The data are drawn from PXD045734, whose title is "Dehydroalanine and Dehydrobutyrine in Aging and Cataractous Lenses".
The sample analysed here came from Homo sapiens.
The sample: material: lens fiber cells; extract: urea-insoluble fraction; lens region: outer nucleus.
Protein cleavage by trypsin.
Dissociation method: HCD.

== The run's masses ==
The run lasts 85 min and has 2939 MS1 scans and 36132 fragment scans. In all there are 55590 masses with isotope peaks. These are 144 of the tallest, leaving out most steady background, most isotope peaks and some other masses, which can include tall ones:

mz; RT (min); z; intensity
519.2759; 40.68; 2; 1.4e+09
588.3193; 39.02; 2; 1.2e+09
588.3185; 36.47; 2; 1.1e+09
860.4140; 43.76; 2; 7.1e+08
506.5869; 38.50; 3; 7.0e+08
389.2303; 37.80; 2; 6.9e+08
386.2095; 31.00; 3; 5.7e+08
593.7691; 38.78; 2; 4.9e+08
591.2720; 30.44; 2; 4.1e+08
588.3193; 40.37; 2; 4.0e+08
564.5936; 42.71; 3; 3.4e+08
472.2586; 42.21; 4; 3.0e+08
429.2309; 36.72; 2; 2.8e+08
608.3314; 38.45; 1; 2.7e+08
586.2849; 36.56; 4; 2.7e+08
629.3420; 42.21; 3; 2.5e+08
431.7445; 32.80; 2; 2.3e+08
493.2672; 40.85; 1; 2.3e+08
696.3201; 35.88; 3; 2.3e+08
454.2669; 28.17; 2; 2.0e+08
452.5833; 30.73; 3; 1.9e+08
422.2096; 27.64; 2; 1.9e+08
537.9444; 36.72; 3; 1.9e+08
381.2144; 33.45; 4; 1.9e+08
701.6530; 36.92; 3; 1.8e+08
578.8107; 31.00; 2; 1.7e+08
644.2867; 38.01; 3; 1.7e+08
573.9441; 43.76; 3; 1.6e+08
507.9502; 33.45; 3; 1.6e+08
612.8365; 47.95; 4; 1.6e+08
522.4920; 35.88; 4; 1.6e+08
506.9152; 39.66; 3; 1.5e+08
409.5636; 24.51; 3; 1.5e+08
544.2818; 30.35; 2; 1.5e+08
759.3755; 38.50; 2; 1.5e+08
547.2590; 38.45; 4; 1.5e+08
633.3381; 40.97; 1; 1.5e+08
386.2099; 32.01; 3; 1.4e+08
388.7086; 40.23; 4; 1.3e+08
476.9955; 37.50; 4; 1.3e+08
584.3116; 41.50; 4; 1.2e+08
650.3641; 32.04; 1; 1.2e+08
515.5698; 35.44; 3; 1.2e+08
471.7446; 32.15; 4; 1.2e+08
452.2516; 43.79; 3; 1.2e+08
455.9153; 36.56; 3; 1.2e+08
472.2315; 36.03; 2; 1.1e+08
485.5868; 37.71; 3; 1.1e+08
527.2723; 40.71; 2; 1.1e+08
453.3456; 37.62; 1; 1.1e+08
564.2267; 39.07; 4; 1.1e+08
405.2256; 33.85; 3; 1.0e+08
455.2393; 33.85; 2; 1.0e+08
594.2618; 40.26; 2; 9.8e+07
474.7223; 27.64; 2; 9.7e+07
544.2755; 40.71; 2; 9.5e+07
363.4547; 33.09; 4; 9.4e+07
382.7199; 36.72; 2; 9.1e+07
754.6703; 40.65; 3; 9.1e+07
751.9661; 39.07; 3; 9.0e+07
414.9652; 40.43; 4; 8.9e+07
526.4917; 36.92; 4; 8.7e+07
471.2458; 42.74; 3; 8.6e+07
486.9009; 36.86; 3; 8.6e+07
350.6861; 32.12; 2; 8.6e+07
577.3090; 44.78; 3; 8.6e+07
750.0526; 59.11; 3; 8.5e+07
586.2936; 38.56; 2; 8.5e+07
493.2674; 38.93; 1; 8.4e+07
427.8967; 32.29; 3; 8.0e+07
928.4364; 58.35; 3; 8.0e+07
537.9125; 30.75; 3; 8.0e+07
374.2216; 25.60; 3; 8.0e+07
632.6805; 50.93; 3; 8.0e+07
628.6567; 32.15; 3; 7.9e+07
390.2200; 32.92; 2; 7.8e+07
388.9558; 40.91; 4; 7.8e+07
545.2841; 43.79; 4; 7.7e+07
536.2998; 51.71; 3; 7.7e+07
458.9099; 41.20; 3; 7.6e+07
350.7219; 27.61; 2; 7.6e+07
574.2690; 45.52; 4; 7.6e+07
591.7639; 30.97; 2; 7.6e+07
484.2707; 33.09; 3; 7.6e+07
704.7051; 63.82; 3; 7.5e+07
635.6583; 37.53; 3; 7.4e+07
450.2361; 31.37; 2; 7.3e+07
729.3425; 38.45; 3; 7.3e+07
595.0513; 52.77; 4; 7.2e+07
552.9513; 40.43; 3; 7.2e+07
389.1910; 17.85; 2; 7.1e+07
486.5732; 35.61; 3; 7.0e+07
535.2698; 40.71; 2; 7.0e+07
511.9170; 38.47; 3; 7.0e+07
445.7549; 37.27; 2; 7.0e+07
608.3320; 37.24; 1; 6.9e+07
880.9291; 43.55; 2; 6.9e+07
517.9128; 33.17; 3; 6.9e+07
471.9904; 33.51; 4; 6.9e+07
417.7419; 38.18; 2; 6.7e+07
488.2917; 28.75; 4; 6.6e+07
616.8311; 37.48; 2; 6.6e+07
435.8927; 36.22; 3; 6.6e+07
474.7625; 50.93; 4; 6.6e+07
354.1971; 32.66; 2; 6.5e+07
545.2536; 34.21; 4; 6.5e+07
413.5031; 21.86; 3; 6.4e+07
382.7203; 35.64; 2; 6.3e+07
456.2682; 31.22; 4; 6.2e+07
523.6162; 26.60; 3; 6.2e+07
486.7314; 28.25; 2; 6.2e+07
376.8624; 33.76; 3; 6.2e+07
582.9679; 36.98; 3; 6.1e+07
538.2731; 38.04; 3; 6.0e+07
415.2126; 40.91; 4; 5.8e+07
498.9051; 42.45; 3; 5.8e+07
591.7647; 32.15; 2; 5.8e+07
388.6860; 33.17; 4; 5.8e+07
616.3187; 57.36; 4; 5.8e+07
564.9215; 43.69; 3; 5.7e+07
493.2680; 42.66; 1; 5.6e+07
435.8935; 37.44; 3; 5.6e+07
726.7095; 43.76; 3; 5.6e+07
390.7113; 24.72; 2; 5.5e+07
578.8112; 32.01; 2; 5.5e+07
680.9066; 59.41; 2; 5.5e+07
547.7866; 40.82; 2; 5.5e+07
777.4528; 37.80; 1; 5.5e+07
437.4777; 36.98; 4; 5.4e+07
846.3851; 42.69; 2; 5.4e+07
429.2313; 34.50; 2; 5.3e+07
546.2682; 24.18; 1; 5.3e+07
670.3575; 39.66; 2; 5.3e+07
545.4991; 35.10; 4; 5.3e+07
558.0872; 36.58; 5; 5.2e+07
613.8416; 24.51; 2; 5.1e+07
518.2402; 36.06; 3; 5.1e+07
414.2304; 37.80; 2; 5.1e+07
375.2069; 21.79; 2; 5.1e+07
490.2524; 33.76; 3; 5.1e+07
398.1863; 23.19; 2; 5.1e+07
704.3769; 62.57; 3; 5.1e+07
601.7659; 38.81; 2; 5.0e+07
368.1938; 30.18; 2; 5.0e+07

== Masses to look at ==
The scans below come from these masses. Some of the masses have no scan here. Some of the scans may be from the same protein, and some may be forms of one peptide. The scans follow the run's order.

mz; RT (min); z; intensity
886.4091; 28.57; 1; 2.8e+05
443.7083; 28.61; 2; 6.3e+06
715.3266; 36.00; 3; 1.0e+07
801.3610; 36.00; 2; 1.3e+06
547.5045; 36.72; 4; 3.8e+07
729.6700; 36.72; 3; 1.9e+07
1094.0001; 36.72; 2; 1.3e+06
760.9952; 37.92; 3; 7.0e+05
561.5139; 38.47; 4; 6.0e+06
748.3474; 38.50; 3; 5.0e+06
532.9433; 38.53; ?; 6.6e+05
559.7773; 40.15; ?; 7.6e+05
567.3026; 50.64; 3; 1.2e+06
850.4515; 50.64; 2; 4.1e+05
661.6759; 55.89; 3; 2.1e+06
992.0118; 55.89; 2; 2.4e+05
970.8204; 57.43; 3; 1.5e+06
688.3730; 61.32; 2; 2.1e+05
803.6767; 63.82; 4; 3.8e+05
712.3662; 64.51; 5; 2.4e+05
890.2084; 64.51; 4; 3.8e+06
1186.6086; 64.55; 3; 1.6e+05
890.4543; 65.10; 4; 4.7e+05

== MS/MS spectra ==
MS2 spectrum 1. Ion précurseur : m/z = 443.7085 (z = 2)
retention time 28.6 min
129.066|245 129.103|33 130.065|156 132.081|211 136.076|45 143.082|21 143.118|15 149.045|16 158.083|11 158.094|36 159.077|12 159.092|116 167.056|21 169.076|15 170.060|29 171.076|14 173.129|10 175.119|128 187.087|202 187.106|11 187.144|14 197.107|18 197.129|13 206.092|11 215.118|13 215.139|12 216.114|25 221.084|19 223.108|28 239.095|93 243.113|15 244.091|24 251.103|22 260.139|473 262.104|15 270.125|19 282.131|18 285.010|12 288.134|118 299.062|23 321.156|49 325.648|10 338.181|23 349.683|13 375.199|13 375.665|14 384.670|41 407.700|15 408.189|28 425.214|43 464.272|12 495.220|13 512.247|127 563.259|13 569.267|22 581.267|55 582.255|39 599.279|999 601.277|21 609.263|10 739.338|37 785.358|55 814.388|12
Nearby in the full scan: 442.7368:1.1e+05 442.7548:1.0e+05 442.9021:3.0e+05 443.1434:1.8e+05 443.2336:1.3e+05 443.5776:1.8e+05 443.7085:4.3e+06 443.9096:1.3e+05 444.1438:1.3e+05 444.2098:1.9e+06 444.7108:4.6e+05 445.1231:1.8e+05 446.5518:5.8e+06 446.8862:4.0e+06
Interpreted peaks:
- 175.119: y1
- 338.181: y2
- 425.214: y3
- 512.247: y4
- 599.279: y5
- 785.358: y6
- 288.134: b2
- 158.094: y1-17
- 321.156: y2-17
- 408.189: y3-17
- 495.220: y4-17
- 581.267: y5-18
- 582.255: y5-17
- 384.670: y6-17^2+
- 270.125: b2-18
- 260.139: a2
- 223.108: internal SY-28
- 244.091: internal SSS-18
- 251.103: internal SY
- 262.104: internal SSS
- 136.076: Imm-Y
- 159.092: Imm-W
Candidate: TWSSSYR (confident, 99%)
Source protein: Beta-crystallin B1 (CRYBB1, P53674)

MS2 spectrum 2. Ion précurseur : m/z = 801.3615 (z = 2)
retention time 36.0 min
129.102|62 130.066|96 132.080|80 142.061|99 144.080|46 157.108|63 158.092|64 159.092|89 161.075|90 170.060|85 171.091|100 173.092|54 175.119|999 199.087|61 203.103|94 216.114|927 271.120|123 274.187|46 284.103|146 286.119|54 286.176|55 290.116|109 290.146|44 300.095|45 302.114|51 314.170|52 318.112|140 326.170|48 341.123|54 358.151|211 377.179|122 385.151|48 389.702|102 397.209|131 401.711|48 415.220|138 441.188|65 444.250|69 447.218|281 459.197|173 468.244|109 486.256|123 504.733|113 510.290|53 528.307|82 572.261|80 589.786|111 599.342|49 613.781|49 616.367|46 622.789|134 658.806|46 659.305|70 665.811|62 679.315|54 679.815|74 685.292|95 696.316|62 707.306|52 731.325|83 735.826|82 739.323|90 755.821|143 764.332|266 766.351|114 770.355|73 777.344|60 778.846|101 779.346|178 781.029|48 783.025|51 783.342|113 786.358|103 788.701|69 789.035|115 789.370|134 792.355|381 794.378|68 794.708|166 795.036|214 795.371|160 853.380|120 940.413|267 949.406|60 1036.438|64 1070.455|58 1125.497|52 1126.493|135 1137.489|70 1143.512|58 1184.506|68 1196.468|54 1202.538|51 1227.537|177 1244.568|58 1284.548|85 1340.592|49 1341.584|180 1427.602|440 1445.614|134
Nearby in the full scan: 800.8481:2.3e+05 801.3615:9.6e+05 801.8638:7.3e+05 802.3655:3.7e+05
Interpreted peaks:
- 175.119: y1
- 290.146: y2
- 377.179: y3
- 1143.512: y9
- 572.261: y9^2+
- 1244.568: y10
- 622.789: y10^2+
- 679.815: y11^2+
- 358.151: b2
- 459.197: b3
- 1427.602: b11
- 157.108: y1-18
- 158.092: y1-17
- 679.315: y5-17
- 766.351: y6-17
- 853.380: y7-17
- 940.413: y8-17
- 1126.493: y9-17
- 1227.537: y10-17
- 613.781: y10-18^2+
- 1340.592: y11-18
- 1341.584: y11-17
- 341.123: b2-17
- 441.188: b3-18
- 216.114: a1
- 792.355: prec-18^2+
- 159.092: Imm-W
Candidate: [+57.0215]-WNTWSSSYRSDR (probable, 85%)
Source protein: Beta-crystallin B1 (CRYBB1, P53674)

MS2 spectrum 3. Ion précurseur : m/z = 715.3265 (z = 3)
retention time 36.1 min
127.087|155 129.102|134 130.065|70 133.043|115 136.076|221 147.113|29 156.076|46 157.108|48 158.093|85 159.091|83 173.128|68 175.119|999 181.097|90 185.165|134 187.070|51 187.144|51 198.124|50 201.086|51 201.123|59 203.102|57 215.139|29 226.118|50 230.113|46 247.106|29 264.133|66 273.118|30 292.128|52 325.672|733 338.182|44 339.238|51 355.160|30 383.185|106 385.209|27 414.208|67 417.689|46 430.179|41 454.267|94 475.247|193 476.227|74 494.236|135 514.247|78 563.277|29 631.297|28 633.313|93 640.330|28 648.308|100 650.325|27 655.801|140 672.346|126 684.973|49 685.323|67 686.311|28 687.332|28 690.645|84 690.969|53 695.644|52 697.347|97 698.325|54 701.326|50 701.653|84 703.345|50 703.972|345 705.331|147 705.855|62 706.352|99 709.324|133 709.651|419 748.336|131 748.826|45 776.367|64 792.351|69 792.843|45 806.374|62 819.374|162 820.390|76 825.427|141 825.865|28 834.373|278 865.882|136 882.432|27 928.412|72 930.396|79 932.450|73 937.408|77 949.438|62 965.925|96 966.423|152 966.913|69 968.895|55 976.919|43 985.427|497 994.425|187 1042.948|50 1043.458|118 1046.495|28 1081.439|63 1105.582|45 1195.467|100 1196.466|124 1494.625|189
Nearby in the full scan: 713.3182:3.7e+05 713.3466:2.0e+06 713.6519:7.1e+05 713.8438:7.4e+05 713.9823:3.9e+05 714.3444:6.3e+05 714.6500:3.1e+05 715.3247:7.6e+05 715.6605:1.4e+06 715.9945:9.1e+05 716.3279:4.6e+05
Interpreted peaks:
- 175.119: y1
- 494.236: y4
- 650.325: y5
- 325.672: y5^2+
- 383.185: y6^2+
- 475.247: y8^2+
- 655.801: y11^2+
- 748.826: y13^2+
- 792.351: y14^2+
- 865.882: y15^2+
- 930.396: y16^2+
- 965.925: y17^2+
- 414.208: b3
- 648.308: b5
- 705.331: b6
- 834.373: b7
- 417.689: b7^2+
- 1081.439: b9
- 1195.467: b10
- 1494.625: b13
- 825.865: b14^2+
- 985.427: b17^2+
- 157.108: y1-18
- 158.093: y1-17
- 273.118: y2-17
- 476.227: y4-18
- 633.313: y5-17
- 748.336: y6-17
- 819.374: y7-17
- 932.450: y8-17
- 1046.495: y9-17
- 687.332: b6-18
- 976.919: b17-17^2+
- 806.374: a7
- 709.324: prec-18^3+
- 709.651: prec-17^3+
- 187.070: internal GE
- 201.086: internal AE
- 292.128: internal FSG
- 133.043: Imm-C(cam)
- 966.423: y17^2+ isotope
- 1196.466: b10 isotope
Candidate: [+57.0215]-RAEFSGEC[+57.0215]SNLADRGFDR (possible, 40%); else RAE[+57.0215]FSGEC[+57.0215]SNLADRGFDR (unlikely, 20%)
Same sequence; the site is what is uncertain.
Source protein: Beta-crystallin B1 (CRYBB1, P53674), if the peptide is right

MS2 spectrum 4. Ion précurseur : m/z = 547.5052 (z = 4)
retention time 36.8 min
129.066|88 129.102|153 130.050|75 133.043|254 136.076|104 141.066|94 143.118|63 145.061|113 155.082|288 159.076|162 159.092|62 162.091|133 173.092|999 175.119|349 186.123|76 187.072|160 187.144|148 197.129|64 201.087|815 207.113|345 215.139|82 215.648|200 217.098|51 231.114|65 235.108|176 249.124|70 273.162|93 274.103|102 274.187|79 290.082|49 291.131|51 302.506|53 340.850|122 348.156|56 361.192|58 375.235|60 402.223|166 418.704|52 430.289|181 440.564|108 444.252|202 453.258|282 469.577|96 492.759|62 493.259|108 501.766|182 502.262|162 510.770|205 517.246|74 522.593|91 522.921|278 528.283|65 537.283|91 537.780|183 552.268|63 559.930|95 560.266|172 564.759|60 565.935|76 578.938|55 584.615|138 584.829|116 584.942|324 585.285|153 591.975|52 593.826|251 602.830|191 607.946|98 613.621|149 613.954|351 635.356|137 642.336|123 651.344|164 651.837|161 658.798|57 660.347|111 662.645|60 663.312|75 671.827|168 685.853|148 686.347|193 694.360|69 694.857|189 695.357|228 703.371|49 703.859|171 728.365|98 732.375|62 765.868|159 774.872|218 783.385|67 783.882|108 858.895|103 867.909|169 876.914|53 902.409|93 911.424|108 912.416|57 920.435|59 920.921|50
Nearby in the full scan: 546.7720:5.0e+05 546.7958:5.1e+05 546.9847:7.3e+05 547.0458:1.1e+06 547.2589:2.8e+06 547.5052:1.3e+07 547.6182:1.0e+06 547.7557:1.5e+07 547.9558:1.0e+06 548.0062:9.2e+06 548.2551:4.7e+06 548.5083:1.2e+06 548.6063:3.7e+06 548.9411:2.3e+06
Interpreted peaks:
- 175.119: y1
- 274.187: y2
- 430.289: y3
- 215.648: y3^2+
- 273.162: y4^2+
- 453.258: y7^2+
- 302.506: y7^3+
- 510.770: y8^2+
- 340.850: y8^3+
- 602.830: y10^2+
- 402.223: y10^3+
- 660.347: y11^2+
- 440.564: y11^3+
- 703.859: y12^2+
- 469.577: y12^3+
- 783.882: y13^2+
- 522.921: y13^3+
- 565.935: y14^3+
- 876.914: y15^2+
- 584.942: y15^3+
- 920.435: y16^2+
- 613.954: y16^3+
- 201.087: b2
- 348.156: b3
- 528.283: y4-17
- 732.375: y6-17
- 444.252: y7-18^2+
- 501.766: y8-18^2+
- 502.262: y8-17^2+
- 537.283: y9-18^2+
- 537.780: y9-17^2+
- 593.826: y10-18^2+
- 651.344: y11-18^2+
- 651.837: y11-17^2+
- 694.857: y12-18^2+
- 774.872: y13-18^2+
- 867.909: y15-18^2+
- 911.424: y16-18^2+
- 173.092: a2
- 145.061: internal SG
- 159.076: internal GE-28
- 187.072: internal GE
- 207.113: internal FS-28
- 217.098: internal FS-18
- 235.108: internal FS
- 274.103: internal SGE
- 290.082: internal EC[+57.0215]
- 133.043: Imm-C(cam)
- 695.357: y12-18^2+ isotope
Candidate: AEFSGEC[+57.0215]SN[+0.9840]LADRGFDRVR (confident, 98%)
Source protein: Beta-crystallin B1 (CRYBB1, P53674)

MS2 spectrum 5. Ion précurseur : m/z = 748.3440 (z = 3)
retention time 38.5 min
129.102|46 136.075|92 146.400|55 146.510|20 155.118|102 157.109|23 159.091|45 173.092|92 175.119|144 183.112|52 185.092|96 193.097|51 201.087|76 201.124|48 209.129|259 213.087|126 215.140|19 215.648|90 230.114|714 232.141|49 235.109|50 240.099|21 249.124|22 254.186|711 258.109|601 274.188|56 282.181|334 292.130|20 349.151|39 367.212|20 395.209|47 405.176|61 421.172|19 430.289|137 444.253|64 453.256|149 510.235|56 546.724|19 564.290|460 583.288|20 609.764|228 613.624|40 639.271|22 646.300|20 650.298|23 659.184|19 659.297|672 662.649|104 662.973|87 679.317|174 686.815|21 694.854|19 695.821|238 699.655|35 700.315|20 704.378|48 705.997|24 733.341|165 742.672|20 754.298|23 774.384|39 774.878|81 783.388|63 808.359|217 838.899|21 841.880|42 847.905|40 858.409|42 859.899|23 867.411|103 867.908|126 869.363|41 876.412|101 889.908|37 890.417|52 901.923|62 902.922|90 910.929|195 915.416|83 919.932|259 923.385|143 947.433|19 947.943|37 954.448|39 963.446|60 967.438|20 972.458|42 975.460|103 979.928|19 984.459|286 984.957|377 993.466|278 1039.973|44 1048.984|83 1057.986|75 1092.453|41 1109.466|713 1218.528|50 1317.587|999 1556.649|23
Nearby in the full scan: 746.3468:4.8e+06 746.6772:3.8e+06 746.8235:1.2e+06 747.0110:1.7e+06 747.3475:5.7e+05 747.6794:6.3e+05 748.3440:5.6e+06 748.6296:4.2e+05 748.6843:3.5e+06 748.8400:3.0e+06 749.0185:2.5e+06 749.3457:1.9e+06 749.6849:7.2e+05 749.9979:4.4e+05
Compared with scan 4, the neutral mass is about 56.02 Da heavier. The peaks in common include scan 4's y1, y2, y3, y3^2+ and y7^2+.
Interpreted peaks:
- 175.119: y1
- 274.188: y2
- 430.289: y3
- 215.648: y3^2+
- 453.256: y7^2+
- 783.388: y13^2+
- 847.905: y14^2+
- 876.412: y15^2+
- 919.932: y16^2+
- 613.624: y16^3+
- 993.466: y17^2+
- 662.649: y17^3+
- 1057.986: y18^2+
- 258.109: b2
- 405.176: b3
- 157.109: y1-18
- 444.253: y7-18^2+
- 694.854: y12-17^2+
- 774.384: y13-18^2+
- 774.878: y13-17^2+
- 838.899: y14-18^2+
- 867.411: y15-18^2+
- 867.908: y15-17^2+
- 910.929: y16-18^2+
- 984.459: y17-18^2+
- 984.957: y17-17^2+
- 1048.984: y18-18^2+
- 240.099: b2-18
- 230.114: a2
- 742.672: prec-17^3+
- 292.130: internal FSG
- 421.172: internal EFSG
Candidate: [+57.0215]-AEFSGEC[+57.0215]SNLADRGFDRVR (probable, 85%)
Source protein: Beta-crystallin B1 (CRYBB1, P53674)

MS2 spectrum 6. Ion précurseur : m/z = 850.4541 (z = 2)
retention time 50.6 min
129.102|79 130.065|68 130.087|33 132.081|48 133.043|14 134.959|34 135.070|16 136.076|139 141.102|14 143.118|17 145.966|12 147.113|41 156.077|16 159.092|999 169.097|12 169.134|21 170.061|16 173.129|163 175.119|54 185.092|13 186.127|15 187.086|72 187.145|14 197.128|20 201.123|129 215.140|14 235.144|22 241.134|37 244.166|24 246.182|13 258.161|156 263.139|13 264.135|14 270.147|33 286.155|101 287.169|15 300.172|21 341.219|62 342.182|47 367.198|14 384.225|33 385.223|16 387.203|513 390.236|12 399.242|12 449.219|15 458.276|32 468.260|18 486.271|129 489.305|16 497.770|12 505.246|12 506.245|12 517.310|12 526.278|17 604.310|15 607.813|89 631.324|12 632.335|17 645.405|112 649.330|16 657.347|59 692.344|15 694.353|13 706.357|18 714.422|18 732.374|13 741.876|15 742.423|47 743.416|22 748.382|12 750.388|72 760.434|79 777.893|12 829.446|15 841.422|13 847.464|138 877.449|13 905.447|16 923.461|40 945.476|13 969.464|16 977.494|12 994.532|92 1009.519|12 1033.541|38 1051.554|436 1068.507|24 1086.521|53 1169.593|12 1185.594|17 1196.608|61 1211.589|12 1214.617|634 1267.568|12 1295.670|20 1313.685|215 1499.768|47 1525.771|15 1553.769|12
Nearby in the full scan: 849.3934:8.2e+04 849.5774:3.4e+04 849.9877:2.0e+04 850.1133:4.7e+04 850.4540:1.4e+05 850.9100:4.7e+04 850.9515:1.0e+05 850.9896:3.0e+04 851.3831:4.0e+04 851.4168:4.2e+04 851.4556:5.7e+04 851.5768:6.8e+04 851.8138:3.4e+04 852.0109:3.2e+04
Interpreted peaks:
- 147.113: y1
- 246.182: y2
- 390.236: y4
- 489.305: y5
- 645.405: y6
- 760.434: y7
- 847.464: y8
- 994.532: y9
- 497.770: y9^2+
- 1051.554: y10
- 526.278: y10^2+
- 1214.617: y11
- 607.813: y11^2+
- 1313.685: y12
- 657.347: y12^2+
- 1499.768: y13
- 750.388: y13^2+
- 201.123: b2
- 387.203: b3
- 486.271: b4
- 649.330: b5
- 706.357: b6
- 1211.589: b10
- 1553.769: b14
- 129.102: y1-18
- 130.087: y1-17
- 742.423: y7-18
- 829.446: y8-18
- 1033.541: y10-18
- 1196.608: y11-18
- 1295.670: y12-18
- 741.876: y13-17^2+
- 468.260: b4-18
- 631.324: b5-18
- 173.129: a2
- 458.276: a4
- 235.144: internal VY-28
- 258.161: internal WV-28
- 263.139: internal VY
- 286.155: internal WV
- 300.172: internal LW
- 399.242: internal LWV
- 449.219: internal WVY
- 136.076: Imm-Y
- 159.092: Imm-W
Candidate: SLWVYGFSDRVGSVK (confident, 99%)
Source protein: Beta-crystallin B1 (CRYBB1, P53674)

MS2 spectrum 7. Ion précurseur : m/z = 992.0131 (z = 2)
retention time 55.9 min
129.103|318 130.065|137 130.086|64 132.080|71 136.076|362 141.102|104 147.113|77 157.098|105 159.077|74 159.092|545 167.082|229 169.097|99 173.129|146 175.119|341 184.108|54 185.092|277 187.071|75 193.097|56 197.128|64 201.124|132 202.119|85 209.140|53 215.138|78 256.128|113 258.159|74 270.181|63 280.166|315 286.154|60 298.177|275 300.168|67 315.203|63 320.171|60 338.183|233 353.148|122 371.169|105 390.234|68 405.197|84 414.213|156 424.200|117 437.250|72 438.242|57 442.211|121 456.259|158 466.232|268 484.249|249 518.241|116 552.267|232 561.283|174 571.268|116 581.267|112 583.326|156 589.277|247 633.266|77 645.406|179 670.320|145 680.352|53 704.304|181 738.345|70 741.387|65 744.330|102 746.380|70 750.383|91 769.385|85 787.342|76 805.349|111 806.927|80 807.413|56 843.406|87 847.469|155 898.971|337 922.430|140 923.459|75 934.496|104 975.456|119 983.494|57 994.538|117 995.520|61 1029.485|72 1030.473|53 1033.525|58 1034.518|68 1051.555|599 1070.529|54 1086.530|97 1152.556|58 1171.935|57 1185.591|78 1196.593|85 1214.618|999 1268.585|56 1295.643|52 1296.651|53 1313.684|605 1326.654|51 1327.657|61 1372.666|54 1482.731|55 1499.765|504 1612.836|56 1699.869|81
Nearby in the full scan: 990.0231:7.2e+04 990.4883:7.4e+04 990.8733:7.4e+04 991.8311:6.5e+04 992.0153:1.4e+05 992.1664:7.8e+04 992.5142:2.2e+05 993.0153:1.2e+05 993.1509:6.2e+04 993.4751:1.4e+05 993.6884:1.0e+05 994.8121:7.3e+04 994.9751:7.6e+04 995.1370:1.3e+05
Relative to scan 6, this peptide measures about 283.12 Da heavier. Recurring here: scan 6's y6, y8, y9, y10, y11, y12, y13 and y13^2+. Moved by the same mass: scan 6's b2 to 484.249 (b5 here), b3 to 670.320 (b6 here), b4 to 769.385 (b7 here).
Interpreted peaks:
- 147.113: y1
- 390.234: y4
- 645.406: y6
- 847.469: y8
- 994.538: y9
- 1051.555: y10
- 1214.618: y11
- 1313.684: y12
- 1499.765: y13
- 750.383: y13^2+
- 1612.836: y14
- 806.927: y14^2+
- 1699.869: y15
- 898.971: y16^2+
- 934.496: y17^2+
- 187.071: b2
- 484.249: b5
- 670.320: b6
- 769.385: b7
- 129.103: y1-18
- 130.086: y1-17
- 315.203: y3-18
- 1034.518: y10-17
- 1196.593: y11-18
- 1296.651: y12-17
- 1482.731: y13-17
- 741.387: y13-18^2+
- 353.148: b4-18
- 466.232: b5-18
- 159.077: a2
- 256.128: a3
- 983.494: prec-17^2+
- 141.102: internal AP-28
- 157.098: internal VG
- 167.082: internal PS-18
- 169.097: internal AP
- 173.129: internal SL-28
- 185.092: internal PS
- 201.124: internal SL
- 258.159: internal WV-28
- 280.166: internal PSL-18
- 286.154: internal WV
- 298.177: internal PSL
- 300.168: internal LW
- 583.326: internal PSLWV
- 136.076: Imm-Y
- 159.092: Imm-W
Candidate: DAPSLWVYGFSDRVGSVK (confident, 99%)
Source protein: Beta-crystallin B1 (CRYBB1, P53674)

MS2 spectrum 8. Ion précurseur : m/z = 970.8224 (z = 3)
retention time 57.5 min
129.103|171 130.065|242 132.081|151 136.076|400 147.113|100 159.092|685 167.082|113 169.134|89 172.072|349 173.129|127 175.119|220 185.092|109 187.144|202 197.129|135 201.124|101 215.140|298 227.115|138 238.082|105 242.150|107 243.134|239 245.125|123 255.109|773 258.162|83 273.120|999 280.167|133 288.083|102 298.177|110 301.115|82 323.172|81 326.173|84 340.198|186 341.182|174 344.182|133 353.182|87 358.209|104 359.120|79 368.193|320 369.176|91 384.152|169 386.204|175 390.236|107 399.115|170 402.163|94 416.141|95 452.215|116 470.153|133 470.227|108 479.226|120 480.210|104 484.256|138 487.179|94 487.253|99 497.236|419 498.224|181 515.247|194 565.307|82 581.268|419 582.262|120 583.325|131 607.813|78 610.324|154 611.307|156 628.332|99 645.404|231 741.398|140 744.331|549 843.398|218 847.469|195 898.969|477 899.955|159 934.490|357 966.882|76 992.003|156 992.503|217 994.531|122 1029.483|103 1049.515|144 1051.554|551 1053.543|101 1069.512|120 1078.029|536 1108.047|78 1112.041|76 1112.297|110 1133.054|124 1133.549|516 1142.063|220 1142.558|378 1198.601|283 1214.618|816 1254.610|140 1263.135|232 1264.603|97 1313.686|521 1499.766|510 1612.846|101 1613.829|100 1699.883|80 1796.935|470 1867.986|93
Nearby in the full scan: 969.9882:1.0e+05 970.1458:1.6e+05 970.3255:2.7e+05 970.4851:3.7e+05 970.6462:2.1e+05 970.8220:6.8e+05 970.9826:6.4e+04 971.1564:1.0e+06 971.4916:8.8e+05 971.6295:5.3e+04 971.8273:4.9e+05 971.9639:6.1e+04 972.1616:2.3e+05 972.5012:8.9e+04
Against scan 7, this peptide measures about 927.43 Da heavier. The peaks in common include scan 7's y10, y11, y12, y13, y14, y15, y16^2+ and y17^2+.
Interpreted peaks:
- 147.113: y1
- 390.236: y4
- 645.404: y6
- 847.469: y8
- 994.531: y9
- 1051.554: y10
- 1214.618: y11
- 607.813: y11^2+
- 1313.686: y12
- 1499.766: y13
- 1612.846: y14
- 1699.883: y15
- 1796.935: y16
- 898.969: y16^2+
- 1867.986: y17
- 934.490: y17^2+
- 992.003: y18^2+
- 1049.515: y19^2+
- 1078.029: y20^2+
- 1142.063: y21^2+
- 1198.601: y22^2+
- 172.072: b2
- 273.120: b3
- 386.204: b4
- 515.247: b5
- 628.332: b6
- 129.103: y1-18
- 1069.512: y20-17^2+
- 1133.054: y21-18^2+
- 1133.549: y21-17^2+
- 1254.610: y23-17^2+
- 255.109: b3-18
- 368.193: b4-18
- 369.176: b4-17
- 497.236: b5-18
- 498.224: b5-17
- 610.324: b6-18
- 611.307: b6-17
- 245.125: a3
- 358.209: a4
- 487.253: a5
- 167.082: internal PS-18
- 173.129: internal SL-28
- 185.092: internal PS
- 187.144: internal TI-28
- 197.129: internal TI-18
- 201.124: internal SL
- 215.140: internal TI
- 242.150: internal IQ
- 243.134: internal IE
- 280.167: internal PSL-18
- 288.083: internal GDD
- 298.177: internal PSL
- 301.115: internal QGD
- 326.173: internal TIE-18
- 344.182: internal TIE
- 359.120: internal GDDA
- 416.141: internal QGDD
- 484.256: internal PSLW
- 583.325: internal PSLWV
- 136.076: Imm-Y
- 159.092: Imm-W
- 992.503: y18^2+ isotope
- 1142.558: y21^2+ isotope
Candidate: GNTIEIQGDDAPSLWVYGFSDRVGSVK (confident, 99%)
Source protein: Beta-crystallin B1 (CRYBB1, P53674)

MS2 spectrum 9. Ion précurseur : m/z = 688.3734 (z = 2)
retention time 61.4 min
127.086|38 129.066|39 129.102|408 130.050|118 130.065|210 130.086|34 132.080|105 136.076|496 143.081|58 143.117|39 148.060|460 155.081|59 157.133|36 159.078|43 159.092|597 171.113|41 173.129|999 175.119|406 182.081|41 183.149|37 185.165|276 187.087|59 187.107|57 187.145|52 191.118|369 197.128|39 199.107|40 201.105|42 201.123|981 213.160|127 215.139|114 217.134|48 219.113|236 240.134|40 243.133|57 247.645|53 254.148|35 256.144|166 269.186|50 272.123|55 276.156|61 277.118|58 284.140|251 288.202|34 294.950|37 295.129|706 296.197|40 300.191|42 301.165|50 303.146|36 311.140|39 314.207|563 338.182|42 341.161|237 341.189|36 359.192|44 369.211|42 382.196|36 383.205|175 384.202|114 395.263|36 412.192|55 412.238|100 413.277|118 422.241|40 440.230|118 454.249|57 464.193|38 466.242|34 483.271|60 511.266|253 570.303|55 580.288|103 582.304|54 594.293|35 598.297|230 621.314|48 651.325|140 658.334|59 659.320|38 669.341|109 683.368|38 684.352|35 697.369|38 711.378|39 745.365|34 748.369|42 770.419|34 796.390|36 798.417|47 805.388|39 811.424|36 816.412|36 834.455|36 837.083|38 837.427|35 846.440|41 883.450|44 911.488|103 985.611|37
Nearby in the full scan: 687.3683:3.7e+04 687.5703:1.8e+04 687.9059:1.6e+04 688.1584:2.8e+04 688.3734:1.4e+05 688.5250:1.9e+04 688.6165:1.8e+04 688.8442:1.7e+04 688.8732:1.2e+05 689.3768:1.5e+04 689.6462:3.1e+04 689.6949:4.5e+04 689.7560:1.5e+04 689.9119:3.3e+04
Interpreted peaks:
- 148.060: y1
- 295.129: y2
- 748.369: y6
- 805.388: y7
- 201.123: b2
- 314.207: b3
- 413.277: b4
- 130.050: y1-18
- 277.118: y2-18
- 296.197: b3-18
- 395.263: b4-18
- 173.129: a2
- 127.086: internal GP-28
- 129.066: internal AG
- 143.117: internal VA-28
- 155.081: internal GP
- 159.078: internal SA
- 171.113: internal VA
- 185.165: internal IV-28
- 187.107: internal VS
- 191.118: internal AF-28
- 213.160: internal IV
- 219.113: internal AF
- 256.144: internal PW-28
- 284.140: internal PW
- 300.191: internal IVS
- 341.161: internal GPW
- 383.205: internal PWV
- 440.230: internal GPWV
- 159.092: Imm-W
Candidate: SIIVSAGPWVAFE (confident, 99%)
Source protein: Beta-crystallin B1 (CRYBB1, P53674)

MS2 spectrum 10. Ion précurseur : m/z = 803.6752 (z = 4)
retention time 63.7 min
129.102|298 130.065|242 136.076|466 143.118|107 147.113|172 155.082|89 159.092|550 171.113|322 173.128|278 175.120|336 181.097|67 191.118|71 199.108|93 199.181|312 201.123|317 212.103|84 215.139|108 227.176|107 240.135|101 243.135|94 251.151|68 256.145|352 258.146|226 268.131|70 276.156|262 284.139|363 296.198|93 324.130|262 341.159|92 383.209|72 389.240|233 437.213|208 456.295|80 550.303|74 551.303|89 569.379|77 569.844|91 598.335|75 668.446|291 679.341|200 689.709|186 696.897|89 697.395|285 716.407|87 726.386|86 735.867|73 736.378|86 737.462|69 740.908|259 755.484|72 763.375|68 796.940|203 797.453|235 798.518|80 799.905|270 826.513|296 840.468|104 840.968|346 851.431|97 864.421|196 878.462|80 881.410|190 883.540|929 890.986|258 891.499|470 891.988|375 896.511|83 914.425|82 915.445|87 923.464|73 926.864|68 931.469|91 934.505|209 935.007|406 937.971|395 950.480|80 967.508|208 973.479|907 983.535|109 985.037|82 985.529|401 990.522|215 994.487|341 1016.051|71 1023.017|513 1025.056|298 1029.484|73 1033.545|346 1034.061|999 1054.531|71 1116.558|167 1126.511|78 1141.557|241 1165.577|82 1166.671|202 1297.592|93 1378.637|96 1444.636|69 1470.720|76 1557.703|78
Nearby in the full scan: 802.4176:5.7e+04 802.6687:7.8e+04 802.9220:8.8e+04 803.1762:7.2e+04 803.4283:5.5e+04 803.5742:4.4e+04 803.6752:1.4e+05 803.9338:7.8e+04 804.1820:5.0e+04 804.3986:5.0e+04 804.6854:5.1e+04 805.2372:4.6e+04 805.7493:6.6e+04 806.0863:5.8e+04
Interpreted peaks:
- 147.113: y1
- 276.156: y2
- 389.240: y3
- 1470.720: y12
- 735.867: y12^2+
- 799.905: y13^2+
- 864.421: y14^2+
- 937.971: y15^2+
- 973.479: y16^2+
- 1023.017: y17^2+
- 456.295: b4
- 569.379: b5
- 668.446: b6
- 755.484: b7
- 826.513: b8
- 883.540: b9
- 1166.671: b11
- 129.102: y1-18
- 258.146: y2-18
- 737.462: b7-18
- 798.518: a8
- 341.159: internal GPW
- 383.209: internal PWV
- 159.092: Imm-W
Candidate: VRSIIVSAGPWVAFEQSNFRGEMFILEK at M+1 (confident, 99%)
Source protein: Beta-crystallin B1 (CRYBB1, P53674)

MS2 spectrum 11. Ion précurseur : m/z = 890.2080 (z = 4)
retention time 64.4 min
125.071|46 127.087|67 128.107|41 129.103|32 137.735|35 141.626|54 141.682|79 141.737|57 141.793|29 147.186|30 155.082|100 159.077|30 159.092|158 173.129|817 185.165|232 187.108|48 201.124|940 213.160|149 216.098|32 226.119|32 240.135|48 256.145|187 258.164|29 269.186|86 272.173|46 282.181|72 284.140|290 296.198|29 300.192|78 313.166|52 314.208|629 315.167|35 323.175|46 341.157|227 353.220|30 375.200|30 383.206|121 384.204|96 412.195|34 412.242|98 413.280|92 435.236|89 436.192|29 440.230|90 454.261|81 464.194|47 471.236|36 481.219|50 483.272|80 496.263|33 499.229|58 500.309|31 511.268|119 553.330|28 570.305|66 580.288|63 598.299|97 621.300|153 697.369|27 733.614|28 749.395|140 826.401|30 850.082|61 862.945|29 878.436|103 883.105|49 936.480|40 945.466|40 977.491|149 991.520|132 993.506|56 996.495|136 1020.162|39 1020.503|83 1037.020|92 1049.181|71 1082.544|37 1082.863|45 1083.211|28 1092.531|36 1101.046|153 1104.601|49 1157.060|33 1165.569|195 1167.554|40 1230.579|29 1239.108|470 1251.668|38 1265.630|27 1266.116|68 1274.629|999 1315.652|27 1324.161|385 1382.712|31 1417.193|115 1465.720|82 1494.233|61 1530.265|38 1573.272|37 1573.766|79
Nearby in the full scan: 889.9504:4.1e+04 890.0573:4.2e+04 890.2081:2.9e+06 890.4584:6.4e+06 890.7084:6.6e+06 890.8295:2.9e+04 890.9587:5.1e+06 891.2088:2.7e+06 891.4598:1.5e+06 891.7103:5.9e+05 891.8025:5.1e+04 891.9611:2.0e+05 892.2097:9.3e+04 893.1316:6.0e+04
Against scan 9, this peptide measures about 2182.07 Da heavier. The peaks in common include scan 9's b2, b3 and b4.
Interpreted peaks:
- 272.173: y2
- 435.236: y3
- 621.300: y5
- 749.395: y6
- 375.200: y6^2+
- 878.436: y7
- 991.520: y8
- 496.263: y8^2+
- 1104.601: y9
- 1251.668: y10
- 1382.712: y11
- 862.945: y14^2+
- 936.480: y15^2+
- 993.506: y16^2+
- 1037.020: y17^2+
- 1101.046: y18^2+
- 1165.569: y19^2+
- 1239.108: y20^2+
- 826.401: y20^3+
- 1274.629: y21^2+
- 850.082: y21^3+
- 1324.161: y22^2+
- 883.105: y22^3+
- 1417.193: y23^2+
- 1465.720: y24^2+
- 977.491: y24^3+
- 1494.233: y25^2+
- 996.495: y25^3+
- 1020.162: y26^3+
- 1573.272: y27^2+
- 1049.181: y27^3+
- 201.124: b2
- 314.208: b3
- 413.280: b4
- 500.309: b5
- 1092.531: y18-17^2+
- 1157.060: y19-17^2+
- 1230.579: y20-17^2+
- 1265.630: y21-18^2+
- 1266.116: y21-17^2+
- 1315.652: y22-17^2+
- 296.198: b3-18
- 553.330: b6-18
- 173.129: a2
- 127.087: internal GP-28
- 155.082: internal GP
- 159.077: internal SA
- 185.165: internal IV-28
- 187.108: internal VS
- 213.160: internal IV
- 216.098: internal QS
- 226.119: internal AGP
- 256.145: internal PW-28
- 282.181: internal IVS-18
- 284.140: internal PW
- 300.192: internal IVS
- 315.167: internal EKG
- 383.206: internal PWV
- 440.230: internal GPWV
- 159.092: Imm-W
- 1020.503: y26^3+ isotope
- 1573.766: y27^2+ isotope
Candidate: SIIVSAGPWVAFEQSNFRGEMFILEKGEYPR (confident, 99%)
Source protein: Beta-crystallin B1 (CRYBB1, P53674)

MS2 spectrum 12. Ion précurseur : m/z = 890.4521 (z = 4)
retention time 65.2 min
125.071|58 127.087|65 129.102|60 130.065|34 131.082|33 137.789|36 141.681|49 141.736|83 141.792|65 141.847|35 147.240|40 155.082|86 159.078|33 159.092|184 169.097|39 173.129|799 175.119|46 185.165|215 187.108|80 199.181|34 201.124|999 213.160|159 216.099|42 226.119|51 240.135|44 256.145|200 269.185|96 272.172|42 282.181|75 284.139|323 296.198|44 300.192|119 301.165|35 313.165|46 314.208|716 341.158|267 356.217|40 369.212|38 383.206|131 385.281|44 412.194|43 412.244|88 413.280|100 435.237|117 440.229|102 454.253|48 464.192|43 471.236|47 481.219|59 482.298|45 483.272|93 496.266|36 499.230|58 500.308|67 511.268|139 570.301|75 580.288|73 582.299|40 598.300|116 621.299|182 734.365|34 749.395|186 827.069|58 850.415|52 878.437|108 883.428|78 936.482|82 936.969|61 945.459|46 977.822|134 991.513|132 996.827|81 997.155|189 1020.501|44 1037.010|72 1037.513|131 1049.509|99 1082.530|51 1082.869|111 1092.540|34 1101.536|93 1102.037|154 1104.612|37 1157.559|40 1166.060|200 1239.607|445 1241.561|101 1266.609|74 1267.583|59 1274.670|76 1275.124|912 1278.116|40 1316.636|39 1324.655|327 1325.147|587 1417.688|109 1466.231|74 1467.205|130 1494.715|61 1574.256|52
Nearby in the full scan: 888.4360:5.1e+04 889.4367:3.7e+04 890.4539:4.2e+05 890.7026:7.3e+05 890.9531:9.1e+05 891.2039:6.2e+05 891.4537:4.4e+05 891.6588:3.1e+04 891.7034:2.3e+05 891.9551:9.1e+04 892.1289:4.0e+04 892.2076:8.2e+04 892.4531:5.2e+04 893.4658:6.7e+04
Relative to scan 11, this peptide measures about 0.98 Da heavier. Shared peaks include scan 11's y3, y5, y6, y7, y8, y8^2+, y9 and y15^2+. Shifted by that mass, divided by the ion's charge: scan 11's y17^2+ to 1037.513, y18^2+ to 1101.536, y19^2+ to 1166.060, y20^2+ to 1239.607, y21^2+ to 1275.124.
Interpreted peaks:
- 175.119: y1
- 272.172: y2
- 435.237: y3
- 621.299: y5
- 749.395: y6
- 878.437: y7
- 991.513: y8
- 496.266: y8^2+
- 1104.612: y9
- 936.482: y15^2+
- 1037.513: y17^2+
- 1101.536: y18^2+
- 1166.060: y19^2+
- 1239.607: y20^2+
- 1275.124: y21^2+
- 850.415: y21^3+
- 1324.655: y22^2+
- 883.428: y22^3+
- 1417.688: y23^2+
- 945.459: y23^3+
- 1466.231: y24^2+
- 977.822: y24^3+
- 1494.715: y25^2+
- 996.827: y25^3+
- 1020.501: y26^3+
- 1049.509: y27^3+
- 1082.530: y28^3+
- 201.124: b2
- 314.208: b3
- 413.280: b4
- 500.308: b5
- 1092.540: y18-18^2+
- 1157.559: y19-17^2+
- 1266.609: y21-17^2+
- 296.198: b3-18
- 482.298: b5-18
- 173.129: a2
- 385.281: a4
- 127.087: internal GP-28
- 131.082: internal SA-28
- 155.082: internal GP
- 159.078: internal SA
- 169.097: internal VS-18
- 185.165: internal IV-28
- 187.108: internal VS
- 213.160: internal IV
- 216.099: internal QS
- 226.119: internal AGP
- 256.145: internal PW-28
- 282.181: internal IVS-18
- 284.139: internal PW
- 300.192: internal IVS
- 356.217: internal ILE
- 383.206: internal PWV
- 440.229: internal GPWV
- 159.092: Imm-W
- 997.155: y25^3+ isotope
- 1082.869: y28^3+ isotope
- 1102.037: y18^2+ isotope
- 1325.147: y22^2+ isotope
Candidate: SIIVSAGPWVAFEQSN[+0.9840]FRGEMFILEKGEYPR (likely, 70%); else SIIVSAGPWVAFEQ[+0.9840]SNFRGEMFILEKGEYPR (unlikely, 20%)
Same sequence; the site is what is uncertain.
Source protein: Beta-crystallin B1 (CRYBB1, P53674)

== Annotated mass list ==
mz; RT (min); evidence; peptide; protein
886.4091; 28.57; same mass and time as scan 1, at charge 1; TWSSSYR; CRYBB1
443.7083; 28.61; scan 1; TWSSSYR; CRYBB1
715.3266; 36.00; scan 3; [+57.0215]-RAEFSGEC[+57.0215]SNLADRGFDR (only a guess); CRYBB1, if the peptide is right
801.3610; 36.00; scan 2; [+57.0215]-WNTWSSSYRSDR; CRYBB1
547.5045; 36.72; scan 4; AEFSGEC[+57.0215]SN[+0.9840]LADRGFDRVR; CRYBB1
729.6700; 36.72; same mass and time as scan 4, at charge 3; AEFSGEC[+57.0215]SN[+0.9840]LADRGFDRVR; CRYBB1
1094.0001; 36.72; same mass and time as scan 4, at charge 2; AEFSGEC[+57.0215]SN[+0.9840]LADRGFDRVR; CRYBB1
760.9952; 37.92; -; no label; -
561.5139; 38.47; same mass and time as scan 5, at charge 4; [+57.0215]-AEFSGEC[+57.0215]SNLADRGFDRVR; CRYBB1
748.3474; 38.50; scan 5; [+57.0215]-AEFSGEC[+57.0215]SNLADRGFDRVR; CRYBB1
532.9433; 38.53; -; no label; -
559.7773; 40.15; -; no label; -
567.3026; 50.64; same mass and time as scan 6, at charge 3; SLWVYGFSDRVGSVK; CRYBB1
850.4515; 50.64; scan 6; SLWVYGFSDRVGSVK; CRYBB1
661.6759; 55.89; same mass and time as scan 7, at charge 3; DAPSLWVYGFSDRVGSVK; CRYBB1
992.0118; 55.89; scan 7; DAPSLWVYGFSDRVGSVK; CRYBB1
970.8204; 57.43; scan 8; GNTIEIQGDDAPSLWVYGFSDRVGSVK; CRYBB1
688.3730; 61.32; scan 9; SIIVSAGPWVAFE; CRYBB1
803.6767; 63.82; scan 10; VRSIIVSAGPWVAFEQSNFRGEMFILEK at M+1; CRYBB1
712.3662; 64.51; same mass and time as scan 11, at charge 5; SIIVSAGPWVAFEQSNFRGEMFILEKGEYPR; CRYBB1
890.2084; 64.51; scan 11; SIIVSAGPWVAFEQSNFRGEMFILEKGEYPR; CRYBB1
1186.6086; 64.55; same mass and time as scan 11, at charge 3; SIIVSAGPWVAFEQSNFRGEMFILEKGEYPR; CRYBB1
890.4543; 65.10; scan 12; SIIVSAGPWVAFEQSN[+0.9840]FRGEMFILEKGEYPR (site uncertain); CRYBB1

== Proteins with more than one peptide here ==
- Scans 1, 2, 4, 5, 6, 7, 8, 9, 10, 11 and 12: 9 peptides of Beta-crystallin B1 (CRYBB1, P53674). These scans cover residues 74-135 and 161-187 of its 252 residues. Scan 3 may belong here too.